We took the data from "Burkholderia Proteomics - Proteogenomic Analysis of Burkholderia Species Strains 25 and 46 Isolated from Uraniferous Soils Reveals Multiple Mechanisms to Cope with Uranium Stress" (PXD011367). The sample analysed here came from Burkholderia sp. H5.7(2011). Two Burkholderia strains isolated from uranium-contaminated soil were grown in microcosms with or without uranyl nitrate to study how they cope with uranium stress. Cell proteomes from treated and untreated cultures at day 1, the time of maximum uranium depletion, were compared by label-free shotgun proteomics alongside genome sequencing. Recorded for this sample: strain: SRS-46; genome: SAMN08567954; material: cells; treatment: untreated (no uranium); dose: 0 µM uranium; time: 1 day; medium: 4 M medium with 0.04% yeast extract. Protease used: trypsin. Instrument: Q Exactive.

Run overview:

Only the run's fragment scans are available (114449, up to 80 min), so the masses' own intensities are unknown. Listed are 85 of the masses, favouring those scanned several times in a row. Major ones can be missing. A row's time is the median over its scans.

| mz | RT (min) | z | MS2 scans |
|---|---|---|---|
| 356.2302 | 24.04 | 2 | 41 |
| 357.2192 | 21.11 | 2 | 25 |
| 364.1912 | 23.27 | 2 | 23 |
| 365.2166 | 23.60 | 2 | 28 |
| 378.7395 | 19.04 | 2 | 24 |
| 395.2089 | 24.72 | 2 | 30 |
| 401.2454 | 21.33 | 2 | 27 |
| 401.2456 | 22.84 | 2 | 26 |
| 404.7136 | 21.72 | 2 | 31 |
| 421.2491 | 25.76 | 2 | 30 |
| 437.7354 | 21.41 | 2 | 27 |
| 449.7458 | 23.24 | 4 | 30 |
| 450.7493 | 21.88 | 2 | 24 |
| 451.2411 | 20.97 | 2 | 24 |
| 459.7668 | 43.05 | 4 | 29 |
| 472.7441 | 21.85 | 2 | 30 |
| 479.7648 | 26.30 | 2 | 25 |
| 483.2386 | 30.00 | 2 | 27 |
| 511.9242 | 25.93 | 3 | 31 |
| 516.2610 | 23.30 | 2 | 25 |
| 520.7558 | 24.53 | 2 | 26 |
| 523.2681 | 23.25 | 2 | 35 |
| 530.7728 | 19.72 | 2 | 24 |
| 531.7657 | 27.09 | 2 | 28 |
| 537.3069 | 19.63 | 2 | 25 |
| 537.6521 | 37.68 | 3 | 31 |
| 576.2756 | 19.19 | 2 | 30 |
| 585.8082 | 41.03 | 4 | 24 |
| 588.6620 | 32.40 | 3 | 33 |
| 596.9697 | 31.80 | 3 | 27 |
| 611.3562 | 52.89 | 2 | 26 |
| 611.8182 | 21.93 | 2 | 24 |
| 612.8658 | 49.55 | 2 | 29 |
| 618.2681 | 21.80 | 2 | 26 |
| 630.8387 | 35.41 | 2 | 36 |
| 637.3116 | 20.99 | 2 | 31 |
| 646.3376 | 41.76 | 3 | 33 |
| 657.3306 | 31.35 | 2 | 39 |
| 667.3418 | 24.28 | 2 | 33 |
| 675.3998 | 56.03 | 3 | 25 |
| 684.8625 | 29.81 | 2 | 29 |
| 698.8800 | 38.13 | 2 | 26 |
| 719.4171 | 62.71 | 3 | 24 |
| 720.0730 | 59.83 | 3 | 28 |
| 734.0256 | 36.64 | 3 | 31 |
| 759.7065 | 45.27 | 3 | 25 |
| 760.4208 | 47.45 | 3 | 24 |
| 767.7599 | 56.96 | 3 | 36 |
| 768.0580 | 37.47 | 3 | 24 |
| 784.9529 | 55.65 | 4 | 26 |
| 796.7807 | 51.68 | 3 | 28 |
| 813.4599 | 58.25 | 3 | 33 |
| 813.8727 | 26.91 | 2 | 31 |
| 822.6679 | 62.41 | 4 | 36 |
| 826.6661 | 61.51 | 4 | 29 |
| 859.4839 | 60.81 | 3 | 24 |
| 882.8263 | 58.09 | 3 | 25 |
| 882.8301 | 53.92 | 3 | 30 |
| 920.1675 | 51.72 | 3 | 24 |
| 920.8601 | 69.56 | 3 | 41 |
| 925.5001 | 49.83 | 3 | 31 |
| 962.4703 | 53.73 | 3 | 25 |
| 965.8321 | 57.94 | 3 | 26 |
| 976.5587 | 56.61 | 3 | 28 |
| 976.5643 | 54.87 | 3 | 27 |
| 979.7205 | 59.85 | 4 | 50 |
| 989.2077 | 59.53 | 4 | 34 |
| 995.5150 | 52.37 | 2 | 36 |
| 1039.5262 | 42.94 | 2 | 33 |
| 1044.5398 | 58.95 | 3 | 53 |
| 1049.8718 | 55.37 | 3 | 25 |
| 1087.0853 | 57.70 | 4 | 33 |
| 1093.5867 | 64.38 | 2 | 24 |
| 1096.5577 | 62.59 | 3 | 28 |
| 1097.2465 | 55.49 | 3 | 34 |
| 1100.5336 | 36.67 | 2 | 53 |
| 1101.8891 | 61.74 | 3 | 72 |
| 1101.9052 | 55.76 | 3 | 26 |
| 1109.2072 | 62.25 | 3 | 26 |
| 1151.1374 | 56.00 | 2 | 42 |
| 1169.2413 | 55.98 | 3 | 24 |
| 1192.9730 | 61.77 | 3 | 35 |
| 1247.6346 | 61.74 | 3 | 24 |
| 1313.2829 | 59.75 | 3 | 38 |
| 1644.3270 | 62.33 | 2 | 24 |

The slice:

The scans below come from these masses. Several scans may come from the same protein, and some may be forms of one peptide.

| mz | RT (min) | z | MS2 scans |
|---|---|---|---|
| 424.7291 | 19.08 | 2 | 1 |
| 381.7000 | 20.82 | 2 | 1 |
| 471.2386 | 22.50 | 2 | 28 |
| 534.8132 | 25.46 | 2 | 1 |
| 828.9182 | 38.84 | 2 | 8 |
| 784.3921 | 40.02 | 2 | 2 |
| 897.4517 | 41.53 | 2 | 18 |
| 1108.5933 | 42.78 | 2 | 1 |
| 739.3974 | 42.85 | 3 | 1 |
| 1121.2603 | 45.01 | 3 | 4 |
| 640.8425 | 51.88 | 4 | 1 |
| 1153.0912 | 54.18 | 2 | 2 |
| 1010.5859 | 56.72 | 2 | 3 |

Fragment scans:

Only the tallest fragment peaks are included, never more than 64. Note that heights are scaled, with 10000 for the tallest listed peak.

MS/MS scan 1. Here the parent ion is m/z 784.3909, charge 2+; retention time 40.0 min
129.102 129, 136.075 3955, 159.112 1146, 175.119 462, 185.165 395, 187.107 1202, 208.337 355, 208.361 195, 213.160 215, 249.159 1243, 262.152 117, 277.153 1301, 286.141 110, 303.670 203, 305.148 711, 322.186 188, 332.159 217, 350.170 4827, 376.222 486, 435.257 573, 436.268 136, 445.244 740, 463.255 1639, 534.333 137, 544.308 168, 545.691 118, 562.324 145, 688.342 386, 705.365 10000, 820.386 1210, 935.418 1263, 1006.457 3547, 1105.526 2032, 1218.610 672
ID: SVYLVADDPGTQFR
Posterior probability: 99%
Assignments: [(705.365, "y6"), (350.170, "b3"), (136.075, "immonium Y"), (1006.457, "y9"), (1105.526, "y10"), (463.255, "b4"), (277.153, "internal YL"), (935.418, "y8"), (249.159, "internal YL-CO"), (820.386, "y7"), (187.107, "b2"), (159.112, "a2"), (445.244, "b4-H2O"), (1218.610, "y11"), (435.257, "a4"), (376.222, "internal VYL"), (175.119, "y1"), (185.165, "internal LV-CO"), (688.342, "y6-NH3"), (332.159, "b3-H2O"), (213.160, "internal LV"), (322.186, "y2"), (544.308, "b5-H2O"), (562.324, "b5"), (286.141, "internal VAD")]

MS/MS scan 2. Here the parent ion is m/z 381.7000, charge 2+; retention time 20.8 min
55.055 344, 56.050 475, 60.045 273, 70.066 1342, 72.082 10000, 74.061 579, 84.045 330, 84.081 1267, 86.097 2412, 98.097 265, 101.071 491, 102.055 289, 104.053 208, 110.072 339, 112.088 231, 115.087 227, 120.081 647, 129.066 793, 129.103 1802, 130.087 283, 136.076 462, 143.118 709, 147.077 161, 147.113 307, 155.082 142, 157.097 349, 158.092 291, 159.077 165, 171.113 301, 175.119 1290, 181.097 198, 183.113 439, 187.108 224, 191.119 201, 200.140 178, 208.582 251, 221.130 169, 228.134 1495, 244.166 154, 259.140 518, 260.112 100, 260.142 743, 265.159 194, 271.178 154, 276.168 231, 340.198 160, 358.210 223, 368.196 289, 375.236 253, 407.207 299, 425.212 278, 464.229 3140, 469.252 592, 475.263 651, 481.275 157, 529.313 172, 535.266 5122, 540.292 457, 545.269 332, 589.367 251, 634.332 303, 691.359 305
ID: AGVAGMTR
Posterior probability: 99%
Assignments: [(72.082, "immonium V"), (535.266, "y5"), (464.229, "y4"), (129.103, "internal GV-CO"), (228.134, "b3"), (175.119, "y1"), (129.066, "b2"), (143.118, "internal VA-CO"), (74.061, "immonium T"), (259.140, "y2-NH3"), (101.071, "a2"), (157.097, "internal GV"), (691.359, "y7"), (634.332, "y6"), (171.113, "internal VA"), (407.207, "y3"), (158.092, "y1-NH3"), (112.088, "immonium R-NH3"), (276.168, "y2"), (104.053, "immonium M"), (200.140, "a3")]

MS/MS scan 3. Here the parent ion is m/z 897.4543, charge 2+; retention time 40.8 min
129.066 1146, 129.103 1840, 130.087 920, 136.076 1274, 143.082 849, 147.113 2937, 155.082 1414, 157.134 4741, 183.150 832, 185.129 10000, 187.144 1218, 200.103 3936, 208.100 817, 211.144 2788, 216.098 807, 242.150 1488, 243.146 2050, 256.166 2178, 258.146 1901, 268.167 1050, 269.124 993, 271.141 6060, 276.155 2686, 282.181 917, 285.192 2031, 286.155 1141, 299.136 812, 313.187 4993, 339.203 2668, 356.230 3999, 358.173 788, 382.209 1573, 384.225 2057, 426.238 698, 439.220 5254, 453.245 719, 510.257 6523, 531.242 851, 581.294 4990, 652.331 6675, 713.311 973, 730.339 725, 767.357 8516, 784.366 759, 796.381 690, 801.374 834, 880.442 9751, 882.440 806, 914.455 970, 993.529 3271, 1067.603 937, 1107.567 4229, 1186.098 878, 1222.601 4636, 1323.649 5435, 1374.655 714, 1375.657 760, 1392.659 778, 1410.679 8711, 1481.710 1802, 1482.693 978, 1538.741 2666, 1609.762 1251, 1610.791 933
ID: none found

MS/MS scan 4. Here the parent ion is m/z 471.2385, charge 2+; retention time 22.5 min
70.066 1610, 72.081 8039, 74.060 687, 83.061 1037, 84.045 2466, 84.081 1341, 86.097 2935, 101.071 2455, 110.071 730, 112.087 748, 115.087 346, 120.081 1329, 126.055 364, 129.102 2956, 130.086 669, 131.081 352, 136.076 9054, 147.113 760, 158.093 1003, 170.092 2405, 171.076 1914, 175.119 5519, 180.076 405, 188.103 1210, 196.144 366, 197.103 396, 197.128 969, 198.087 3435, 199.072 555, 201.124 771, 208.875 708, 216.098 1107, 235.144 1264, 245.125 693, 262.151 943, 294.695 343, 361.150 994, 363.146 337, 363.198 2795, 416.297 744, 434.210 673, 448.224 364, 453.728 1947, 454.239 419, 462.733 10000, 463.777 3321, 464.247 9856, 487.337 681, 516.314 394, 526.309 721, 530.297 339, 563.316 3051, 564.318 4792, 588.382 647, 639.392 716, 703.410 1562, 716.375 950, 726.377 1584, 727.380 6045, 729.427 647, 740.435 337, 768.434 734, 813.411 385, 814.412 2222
ID: unknown

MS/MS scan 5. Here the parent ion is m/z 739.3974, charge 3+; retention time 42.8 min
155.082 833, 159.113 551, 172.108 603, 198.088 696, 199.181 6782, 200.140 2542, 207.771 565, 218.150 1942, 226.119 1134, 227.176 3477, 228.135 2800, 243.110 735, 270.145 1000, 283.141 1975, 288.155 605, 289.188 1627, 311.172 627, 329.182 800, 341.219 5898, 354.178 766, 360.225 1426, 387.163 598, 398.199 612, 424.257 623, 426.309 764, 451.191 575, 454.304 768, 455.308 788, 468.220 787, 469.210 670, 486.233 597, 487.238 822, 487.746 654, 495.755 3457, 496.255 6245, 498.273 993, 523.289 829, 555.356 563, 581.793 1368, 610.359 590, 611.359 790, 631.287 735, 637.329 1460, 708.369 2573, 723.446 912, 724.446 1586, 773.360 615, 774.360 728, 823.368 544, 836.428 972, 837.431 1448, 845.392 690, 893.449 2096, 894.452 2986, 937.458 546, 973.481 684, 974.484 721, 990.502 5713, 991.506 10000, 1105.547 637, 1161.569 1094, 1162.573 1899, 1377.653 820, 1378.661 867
ID: IINITSVVGSAGNPGQANYAAAK
Posterior probability: 99%
Assignments: [(199.181, "a2"), (341.219, "b3"), (990.502, "y10"), (227.176, "b2"), (495.755, "y10^2+"), (228.135, "internal IN"), (708.369, "y7"), (200.140, "y2-H2O"), (893.449, "y9"), (283.141, "internal PGQ"), (218.150, "y2"), (289.188, "y3"), (637.329, "y6"), (360.225, "y4"), (1161.569, "y12"), (270.145, "internal TSV-H2O"), (836.428, "y8"), (723.446, "b7-H2O"), (155.082, "internal PG"), (523.289, "y5"), (487.238, "y10-NH3^2+"), (329.182, "internal NIT"), (468.220, "internal PGQAN"), (454.304, "b4"), (354.178, "internal PGQA"), (426.309, "a4"), (631.287, "internal PGQANY"), (243.110, "internal AGN"), (974.484, "y10-NH3 13C"), (973.481, "y10-NH3"), (311.172, "internal NIT-H2O"), (288.155, "internal TSV"), (555.356, "b5")]

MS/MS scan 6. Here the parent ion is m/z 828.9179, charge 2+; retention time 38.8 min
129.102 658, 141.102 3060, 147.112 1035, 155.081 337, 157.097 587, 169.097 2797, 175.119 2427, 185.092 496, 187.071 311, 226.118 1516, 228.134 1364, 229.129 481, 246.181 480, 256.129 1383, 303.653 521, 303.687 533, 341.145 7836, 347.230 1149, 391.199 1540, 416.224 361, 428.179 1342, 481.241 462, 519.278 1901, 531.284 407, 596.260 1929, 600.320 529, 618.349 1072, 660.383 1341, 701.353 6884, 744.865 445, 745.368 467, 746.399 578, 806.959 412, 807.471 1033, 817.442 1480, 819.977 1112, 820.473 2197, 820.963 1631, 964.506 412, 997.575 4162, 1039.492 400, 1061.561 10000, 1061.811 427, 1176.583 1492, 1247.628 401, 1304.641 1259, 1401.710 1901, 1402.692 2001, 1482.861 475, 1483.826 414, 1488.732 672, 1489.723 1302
ID: APSPGADPFAQVGDTVK
Posterior probability: 99%
Assignments: [(1061.561, "y10"), (341.145, "internal PGAD"), (701.353, "y14^2+"), (141.102, "a2"), (169.097, "b2"), (596.260, "b7"), (519.278, "y5"), (1401.710, "y14"), (226.118, "internal PGA"), (1176.583, "y11"), (817.442, "y8"), (256.129, "b3"), (228.134, "a3"), (1304.641, "y13"), (347.230, "y3"), (618.349, "y6"), (147.112, "y1"), (1488.732, "y15"), (129.102, "y1-H2O"), (157.097, "internal VG"), (746.399, "y7"), (185.092, "internal PS"), (246.181, "y2"), (745.368, "y15^2+ 13C"), (481.241, "b6"), (744.865, "y15^2+"), (964.506, "y9"), (531.284, "y10^2+"), (1247.628, "y12"), (1039.492, "b11"), (155.081, "internal PG"), (187.071, "internal AD")]

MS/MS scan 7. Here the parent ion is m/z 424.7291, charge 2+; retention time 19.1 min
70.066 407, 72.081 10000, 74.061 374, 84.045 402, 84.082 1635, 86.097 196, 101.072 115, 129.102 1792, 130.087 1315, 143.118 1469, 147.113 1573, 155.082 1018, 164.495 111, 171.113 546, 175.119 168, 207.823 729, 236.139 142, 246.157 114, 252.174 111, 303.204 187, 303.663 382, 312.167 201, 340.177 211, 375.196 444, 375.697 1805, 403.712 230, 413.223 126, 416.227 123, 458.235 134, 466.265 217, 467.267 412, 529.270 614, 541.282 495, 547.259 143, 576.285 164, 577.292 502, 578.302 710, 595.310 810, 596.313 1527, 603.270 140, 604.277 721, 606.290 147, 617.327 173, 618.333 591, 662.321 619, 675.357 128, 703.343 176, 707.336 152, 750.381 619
ID: no reliable match

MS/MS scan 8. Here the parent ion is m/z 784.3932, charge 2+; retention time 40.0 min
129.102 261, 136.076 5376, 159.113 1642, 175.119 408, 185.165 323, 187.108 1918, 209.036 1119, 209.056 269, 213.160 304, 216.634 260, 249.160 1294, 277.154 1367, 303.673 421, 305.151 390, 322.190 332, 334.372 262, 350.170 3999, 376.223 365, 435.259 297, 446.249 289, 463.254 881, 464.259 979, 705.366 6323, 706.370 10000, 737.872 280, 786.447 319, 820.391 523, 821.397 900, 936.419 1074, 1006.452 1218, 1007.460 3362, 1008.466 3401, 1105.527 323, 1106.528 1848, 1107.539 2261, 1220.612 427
Same precursor as scan 1 and at about the same time. Recurring here: that scan's b3, b4, y1, y2, y6, y7, y9 and y10.
ID: SVYLVADDPGTQFR
Posterior probability: 99%
Assignments: [(705.366, "y6"), (136.076, "immonium Y"), (350.170, "b3"), (187.108, "b2"), (159.113, "a2"), (277.154, "internal YL"), (249.160, "internal YL-CO"), (1006.452, "y9"), (463.254, "b4"), (820.391, "y7"), (175.119, "y1"), (376.223, "internal VYL"), (322.190, "y2"), (1105.527, "y10"), (185.165, "internal LV-CO"), (213.160, "internal LV"), (435.259, "a4")]

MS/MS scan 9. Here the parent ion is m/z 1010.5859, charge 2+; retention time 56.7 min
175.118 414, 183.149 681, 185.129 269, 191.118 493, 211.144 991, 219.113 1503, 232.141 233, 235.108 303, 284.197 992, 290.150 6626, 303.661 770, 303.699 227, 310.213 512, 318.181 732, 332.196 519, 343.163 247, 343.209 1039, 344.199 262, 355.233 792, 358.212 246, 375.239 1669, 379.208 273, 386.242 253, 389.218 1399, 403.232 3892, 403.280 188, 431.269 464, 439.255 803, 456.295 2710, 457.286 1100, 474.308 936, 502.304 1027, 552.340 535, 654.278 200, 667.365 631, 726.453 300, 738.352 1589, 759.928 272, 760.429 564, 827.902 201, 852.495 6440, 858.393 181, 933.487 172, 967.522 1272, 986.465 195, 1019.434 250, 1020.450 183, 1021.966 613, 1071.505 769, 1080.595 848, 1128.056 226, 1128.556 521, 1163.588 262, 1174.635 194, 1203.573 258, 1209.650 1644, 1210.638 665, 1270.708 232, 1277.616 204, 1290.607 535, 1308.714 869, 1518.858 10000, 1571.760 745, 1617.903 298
ID: AFALVPLVEIDPALDIPAR
Posterior probability: 99%
Assignments: [(1518.858, "y14"), (290.150, "b3"), (852.495, "y8"), (403.232, "b4"), (456.295, "y4"), (375.239, "a4"), (1209.650, "y11"), (219.113, "b2"), (967.522, "y9"), (343.209, "y3"), (502.304, "b5"), (284.197, "internal ALV"), (211.144, "internal PL"), (474.308, "a5"), (1308.714, "y12"), (1080.595, "y10"), (439.255, "internal PLVE"), (183.149, "internal PL-CO"), (667.365, "internal PLVEID"), (552.340, "internal PLVEI"), (332.196, "internal FAL"), (310.213, "internal LVP"), (191.118, "a2"), (175.118, "y1"), (1617.903, "y15"), (759.928, "y14^2+"), (185.129, "internal AL")]

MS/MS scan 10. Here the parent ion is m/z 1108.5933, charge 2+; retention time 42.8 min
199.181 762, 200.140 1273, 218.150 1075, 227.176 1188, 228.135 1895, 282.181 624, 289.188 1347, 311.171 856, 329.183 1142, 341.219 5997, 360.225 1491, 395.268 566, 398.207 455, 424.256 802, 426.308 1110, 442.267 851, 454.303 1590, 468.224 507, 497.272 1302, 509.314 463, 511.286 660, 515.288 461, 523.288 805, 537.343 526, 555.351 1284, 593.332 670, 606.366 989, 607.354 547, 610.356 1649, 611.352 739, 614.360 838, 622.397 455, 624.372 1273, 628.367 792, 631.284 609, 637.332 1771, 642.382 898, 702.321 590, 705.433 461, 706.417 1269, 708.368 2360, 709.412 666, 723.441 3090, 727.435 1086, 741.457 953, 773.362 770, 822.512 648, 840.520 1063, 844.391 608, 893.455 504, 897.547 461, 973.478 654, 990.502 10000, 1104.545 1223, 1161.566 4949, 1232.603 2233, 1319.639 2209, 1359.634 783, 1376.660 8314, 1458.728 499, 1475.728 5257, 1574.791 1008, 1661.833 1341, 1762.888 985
The same neutral mass as scan 5, in a different charge state and at about the same time. Shared peaks include scan 5's y3, y4, y5, y6, y7, y9, y10 and y12.
ID: IINITSVVGSAGNPGQANYAAAK
Posterior probability: 99%
Assignments: [(990.502, "y10"), (1376.660, "y15"), (341.219, "b3"), (1475.728, "y16"), (1161.566, "y12"), (723.441, "b7-H2O"), (708.368, "y7"), (1232.603, "y13"), (1319.639, "y14"), (228.135, "internal IN"), (637.332, "y6"), (454.303, "b4"), (360.225, "y4"), (289.188, "y3"), (1661.833, "y18"), (555.351, "b5"), (624.372, "b6-H2O"), (200.140, "y2-H2O"), (1104.545, "y11"), (227.176, "b2"), (329.183, "internal NIT"), (426.308, "a4"), (218.150, "y2"), (840.520, "b8"), (1574.791, "y17"), (1762.888, "y19"), (741.457, "b7"), (642.382, "b6"), (311.171, "internal NIT-H2O"), (442.267, "internal INIT"), (523.288, "y5"), (1359.634, "y15-NH3"), (199.181, "a2"), (973.478, "y10-NH3"), (822.512, "b8-H2O"), (631.284, "internal PGQANY"), (537.343, "b5-H2O"), (468.224, "internal PGQAN"), (893.455, "y9"), (897.547, "b9")]

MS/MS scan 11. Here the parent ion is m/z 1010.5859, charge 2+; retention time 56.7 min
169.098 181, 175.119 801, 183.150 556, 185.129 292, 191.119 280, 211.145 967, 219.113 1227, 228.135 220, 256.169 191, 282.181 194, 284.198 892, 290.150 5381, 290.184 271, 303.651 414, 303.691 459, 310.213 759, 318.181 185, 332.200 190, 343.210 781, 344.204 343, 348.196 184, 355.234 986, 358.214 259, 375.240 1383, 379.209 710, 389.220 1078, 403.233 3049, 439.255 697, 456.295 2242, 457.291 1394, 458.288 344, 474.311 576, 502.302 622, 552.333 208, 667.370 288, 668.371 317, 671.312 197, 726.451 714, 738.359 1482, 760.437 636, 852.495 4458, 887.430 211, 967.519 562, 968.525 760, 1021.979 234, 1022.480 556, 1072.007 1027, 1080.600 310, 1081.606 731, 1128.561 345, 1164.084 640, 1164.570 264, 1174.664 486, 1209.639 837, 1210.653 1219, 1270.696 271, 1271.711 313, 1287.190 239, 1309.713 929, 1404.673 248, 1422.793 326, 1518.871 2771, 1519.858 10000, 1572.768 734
Same precursor as scan 9 and at about the same time. Recurring here: that scan's y1, y3, y4, y8, y9, y10, y11 and y14.
ID: AFALVPLVEIDPALDIPAR
Posterior probability: 99%
Assignments: [(290.150, "b3"), (852.495, "y8"), (403.233, "b4"), (1518.871, "y14"), (456.295, "y4"), (375.240, "a4"), (219.113, "b2"), (284.198, "internal ALV"), (1209.639, "y11"), (175.119, "y1"), (343.210, "y3"), (310.213, "internal LVP"), (439.255, "internal PLVE"), (502.302, "b5"), (474.311, "a5"), (967.519, "y9"), (1080.600, "y10"), (667.370, "y6-NH3"), (191.119, "a2"), (282.181, "internal PAL")]

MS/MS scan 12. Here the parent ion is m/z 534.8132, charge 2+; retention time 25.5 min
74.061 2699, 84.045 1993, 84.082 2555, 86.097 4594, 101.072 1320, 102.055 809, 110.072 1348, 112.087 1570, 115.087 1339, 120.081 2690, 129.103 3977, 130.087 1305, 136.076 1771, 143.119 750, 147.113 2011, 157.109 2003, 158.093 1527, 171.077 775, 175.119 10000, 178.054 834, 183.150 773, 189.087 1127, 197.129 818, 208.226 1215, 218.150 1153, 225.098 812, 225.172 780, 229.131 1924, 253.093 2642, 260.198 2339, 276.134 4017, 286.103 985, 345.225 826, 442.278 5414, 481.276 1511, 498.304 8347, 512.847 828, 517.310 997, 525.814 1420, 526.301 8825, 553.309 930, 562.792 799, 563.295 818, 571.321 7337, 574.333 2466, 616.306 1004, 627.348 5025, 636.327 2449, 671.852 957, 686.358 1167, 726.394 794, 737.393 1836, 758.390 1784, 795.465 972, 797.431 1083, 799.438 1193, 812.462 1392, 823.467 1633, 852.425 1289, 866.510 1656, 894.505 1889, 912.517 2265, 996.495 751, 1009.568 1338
ID: RLIDADPIR
Posterior probability: 90%
Assignments: [(175.119, "y1"), (526.301, "precursor-NH3^2+"), (498.304, "b4"), (571.321, "y5"), (86.097, "immonium L/I"), (912.517, "y8"), (157.109, "y1-H2O"), (894.505, "b8"), (866.510, "a8"), (112.087, "immonium R-NH3"), (158.093, "y1-NH3"), (481.276, "b4-NH3"), (799.438, "y7"), (553.309, "y5-H2O")]

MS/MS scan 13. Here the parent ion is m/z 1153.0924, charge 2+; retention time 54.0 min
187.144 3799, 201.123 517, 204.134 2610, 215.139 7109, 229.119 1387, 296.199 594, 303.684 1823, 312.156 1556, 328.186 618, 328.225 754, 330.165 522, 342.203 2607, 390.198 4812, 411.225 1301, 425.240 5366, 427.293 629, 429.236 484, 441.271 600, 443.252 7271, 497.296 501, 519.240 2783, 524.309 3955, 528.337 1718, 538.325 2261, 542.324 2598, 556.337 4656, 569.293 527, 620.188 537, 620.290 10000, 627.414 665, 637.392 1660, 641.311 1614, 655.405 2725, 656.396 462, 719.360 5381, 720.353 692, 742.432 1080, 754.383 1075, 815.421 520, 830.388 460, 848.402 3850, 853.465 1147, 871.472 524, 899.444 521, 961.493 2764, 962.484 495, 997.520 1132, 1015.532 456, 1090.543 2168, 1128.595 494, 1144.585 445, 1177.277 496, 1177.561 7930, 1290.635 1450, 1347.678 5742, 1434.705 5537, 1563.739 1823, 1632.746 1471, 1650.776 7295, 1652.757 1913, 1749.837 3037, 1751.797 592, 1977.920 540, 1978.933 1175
ID: TLIDLVSESGISELEVTEGEGK
Posterior probability: 99%
Assignments: [(620.290, "y6"), (1177.561, "y11"), (1650.776, "y16"), (443.252, "b4"), (215.139, "b2"), (1347.678, "y13"), (1434.705, "y14"), (719.360, "y7"), (425.240, "b4-H2O"), (390.198, "y4"), (556.337, "b5"), (848.402, "y8"), (187.144, "a2"), (1749.837, "y17"), (519.240, "y5"), (961.493, "y9"), (655.405, "b6"), (204.134, "y2"), (342.203, "internal LID"), (538.325, "b5-H2O"), (1090.543, "y10"), (1563.739, "y15"), (528.337, "a5"), (637.392, "b6-H2O"), (312.156, "internal ISE-H2O"), (1632.746, "y16-H2O"), (1290.635, "y12"), (229.119, "internal ID"), (1978.933, "y19 13C"), (853.465, "b8-H2O"), (997.520, "b10-H2O"), (742.432, "b7"), (328.225, "b3"), (328.186, "internal DLV"), (441.271, "internal IDLV"), (1977.920, "y19"), (871.472, "b8"), (330.165, "internal ISE"), (201.123, "internal IS"), (1128.595, "b11"), (429.236, "internal LVSE"), (830.388, "y8-H2O"), (1015.532, "b10"), (1144.585, "precursor-NH3^2+")]

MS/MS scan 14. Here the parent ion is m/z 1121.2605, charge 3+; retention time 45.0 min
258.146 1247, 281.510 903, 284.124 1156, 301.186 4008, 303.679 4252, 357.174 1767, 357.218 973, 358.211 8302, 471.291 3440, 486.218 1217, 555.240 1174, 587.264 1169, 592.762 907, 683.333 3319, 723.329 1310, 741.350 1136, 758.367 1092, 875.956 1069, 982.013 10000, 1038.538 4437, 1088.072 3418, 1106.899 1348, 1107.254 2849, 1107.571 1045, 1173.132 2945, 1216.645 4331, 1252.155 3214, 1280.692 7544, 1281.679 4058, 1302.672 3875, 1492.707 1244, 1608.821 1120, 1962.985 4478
ID: no confident match

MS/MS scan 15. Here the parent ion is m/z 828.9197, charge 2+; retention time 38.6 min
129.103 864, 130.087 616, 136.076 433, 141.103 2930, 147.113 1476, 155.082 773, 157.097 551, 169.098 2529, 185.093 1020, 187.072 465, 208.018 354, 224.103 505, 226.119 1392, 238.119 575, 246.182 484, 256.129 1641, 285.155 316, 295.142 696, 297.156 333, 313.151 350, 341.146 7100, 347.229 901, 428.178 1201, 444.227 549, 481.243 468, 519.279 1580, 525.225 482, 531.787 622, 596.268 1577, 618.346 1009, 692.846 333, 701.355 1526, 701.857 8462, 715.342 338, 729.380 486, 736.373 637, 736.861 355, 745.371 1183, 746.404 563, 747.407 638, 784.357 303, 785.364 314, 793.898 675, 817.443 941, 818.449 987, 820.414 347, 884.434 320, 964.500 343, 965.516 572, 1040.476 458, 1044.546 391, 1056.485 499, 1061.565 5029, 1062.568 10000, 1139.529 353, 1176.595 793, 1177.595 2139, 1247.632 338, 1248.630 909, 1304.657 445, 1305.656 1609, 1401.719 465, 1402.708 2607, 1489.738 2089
Same precursor as scan 6 and at about the same time. The peaks in common include that scan's y6, y7, y8, y10, y11, y12, y13 and y14^2+.
ID: APSPGADPFAQVGDTVK
Posterior probability: 99%
Assignments: [(341.146, "internal PGAD"), (1061.565, "y10"), (141.103, "a2"), (169.098, "b2"), (256.129, "b3"), (519.279, "y5"), (596.268, "b7"), (701.355, "y14^2+"), (147.113, "y1"), (226.119, "internal PGA"), (618.346, "y6"), (818.449, "y8 13C"), (817.443, "y8"), (347.229, "y3"), (129.103, "y1-H2O"), (1176.595, "y11"), (130.087, "y1-NH3"), (238.119, "b3-H2O"), (746.404, "y7"), (444.227, "internal PFAQ"), (729.380, "y7-NH3"), (246.182, "y2"), (481.243, "b6"), (1304.657, "y13"), (1044.546, "y10-NH3"), (313.151, "internal SPGA"), (1247.632, "y12"), (692.846, "y14-NH3^2+"), (285.155, "internal QVG")]

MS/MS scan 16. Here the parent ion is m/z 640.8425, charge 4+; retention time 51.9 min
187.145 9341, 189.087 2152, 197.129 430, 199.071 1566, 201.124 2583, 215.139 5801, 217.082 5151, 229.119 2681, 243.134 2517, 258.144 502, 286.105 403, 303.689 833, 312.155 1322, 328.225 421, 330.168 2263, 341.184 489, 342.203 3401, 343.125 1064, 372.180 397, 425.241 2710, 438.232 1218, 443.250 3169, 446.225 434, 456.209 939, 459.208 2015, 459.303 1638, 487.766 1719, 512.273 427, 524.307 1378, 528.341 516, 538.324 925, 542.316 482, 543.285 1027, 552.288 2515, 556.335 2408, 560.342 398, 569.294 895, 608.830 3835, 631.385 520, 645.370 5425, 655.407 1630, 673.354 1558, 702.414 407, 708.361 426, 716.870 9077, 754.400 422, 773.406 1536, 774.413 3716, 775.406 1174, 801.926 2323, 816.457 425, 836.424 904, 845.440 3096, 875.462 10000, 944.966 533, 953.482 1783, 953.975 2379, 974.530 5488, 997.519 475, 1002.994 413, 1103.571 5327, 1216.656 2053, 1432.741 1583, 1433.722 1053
Relative to scan 13, the neutral mass is about 255.17 Da heavier. Shared peaks include scan 13's b2, b3, b4, b5 and b6. Moved by the same mass: scan 13's y2 to 459.303 (y4 here), y4 to 645.370 (y6 here), y5 to 774.413 (y7 here), y6 to 875.462 (y8 here), y7 to 974.530 (y9 here).
ID: TLIDLVSESGISELEVTEGEGKVR
Posterior probability: 99%
Assignments: [(875.462, "y8"), (187.145, "a2"), (716.870, "y13^2+"), (215.139, "b2"), (974.530, "y9"), (645.370, "y6"), (1103.571, "y10"), (217.082, "internal SE"), (608.830, "y11^2+"), (774.413, "y7"), (342.203, "internal LID"), (443.250, "b4"), (845.440, "y16^2+"), (425.241, "b4-H2O"), (229.119, "internal ID"), (201.124, "internal IS"), (243.134, "internal EL"), (552.288, "y10^2+"), (556.335, "b5"), (953.975, "y18^2+ 13C"), (801.926, "y15^2+"), (330.168, "internal ISE"), (189.087, "internal SE-CO"), (1216.656, "y11"), (459.208, "internal SELE"), (953.482, "y18^2+"), (487.766, "y9^2+"), (459.303, "y4"), (655.407, "b6"), (1432.741, "y13"), (199.071, "internal SE-H2O"), (673.354, "y12^2+"), (773.406, "y14^2+"), (312.155, "internal ISE-H2O"), (438.232, "y8^2+"), (543.285, "y10-H2O^2+"), (538.324, "b5-H2O"), (836.424, "y16-H2O^2+"), (944.966, "y18-NH3^2+"), (528.341, "a5"), (258.144, "internal SGI"), (997.519, "b10-H2O"), (197.129, "b2-H2O"), (708.361, "y13-NH3^2+"), (328.225, "b3"), (1002.994, "y19^2+"), (372.180, "internal ELE")]

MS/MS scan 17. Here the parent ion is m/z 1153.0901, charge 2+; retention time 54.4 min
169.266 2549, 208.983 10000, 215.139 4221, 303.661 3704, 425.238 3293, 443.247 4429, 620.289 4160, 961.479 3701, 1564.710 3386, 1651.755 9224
Same precursor as scan 13 and at about the same time. Recurring here: scan 13's b2, b4, y6 and y9.
ID: TLIDLVSESGISELEVTEGEGK
Posterior probability: 60%
Runners-up: something unlisted (confidence 40%)
Assignments: [(443.247, "b4"), (215.139, "b2"), (620.289, "y6"), (961.479, "y9"), (425.238, "b4-H2O")]

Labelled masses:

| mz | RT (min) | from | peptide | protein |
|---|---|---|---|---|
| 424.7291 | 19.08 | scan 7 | unknown | - |
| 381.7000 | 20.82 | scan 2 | AGVAGMTR | fabG |
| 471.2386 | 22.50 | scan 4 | unknown | - |
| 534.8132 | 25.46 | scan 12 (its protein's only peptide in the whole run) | RLIDADPIR | Integrase (A0A2S8IE96) (rests on one peptide) |
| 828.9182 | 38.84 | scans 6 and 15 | APSPGADPFAQVGDTVK | Biotin carboxyl carrier protein of acetyl-CoA carboxylase (A0AAU8UF03) |
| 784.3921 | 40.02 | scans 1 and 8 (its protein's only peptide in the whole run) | SVYLVADDPGTQFR | Uncharacterized protein (A0AAQ0JKJ4) (rests on one peptide) |
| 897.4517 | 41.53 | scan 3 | unknown | - |
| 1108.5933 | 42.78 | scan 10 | IINITSVVGSAGNPGQANYAAAK | fabG |
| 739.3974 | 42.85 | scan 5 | IINITSVVGSAGNPGQANYAAAK | fabG |
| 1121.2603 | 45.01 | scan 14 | unknown | - |
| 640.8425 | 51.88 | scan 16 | TLIDLVSESGISELEVTEGEGKVR | Biotin carboxyl carrier protein of acetyl-CoA carboxylase (A0AAU8UF03) |
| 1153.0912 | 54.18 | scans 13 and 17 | TLIDLVSESGISELEVTEGEGK | Biotin carboxyl carrier protein of acetyl-CoA carboxylase (A0AAU8UF03) |
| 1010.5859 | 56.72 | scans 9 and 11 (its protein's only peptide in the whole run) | AFALVPLVEIDPALDIPAR | 2-amino-4-hydroxy-6-hydroxymethyldihydropteridine pyrophosphokinase (A0A0J5XDH1) (rests on one peptide) |

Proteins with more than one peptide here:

- Scans 2, 5 and 10: 2 peptides of 3-oxoacyl-[acyl-carrier-protein] reductase (fabG, A0A107EV99, Burkholderia ubonensis). These scans cover residues 138-168 of its 249 residues.
- Scans 6, 13, 15 and 16: 3 peptides of Biotin carboxyl carrier protein of acetyl-CoA carboxylase (WK67_06250, A0AAU8UF03, Burkholderia ubonensis). These scans cover residues 8-31 and 96-112 of its 158 residues. Scan 17 may belong here too.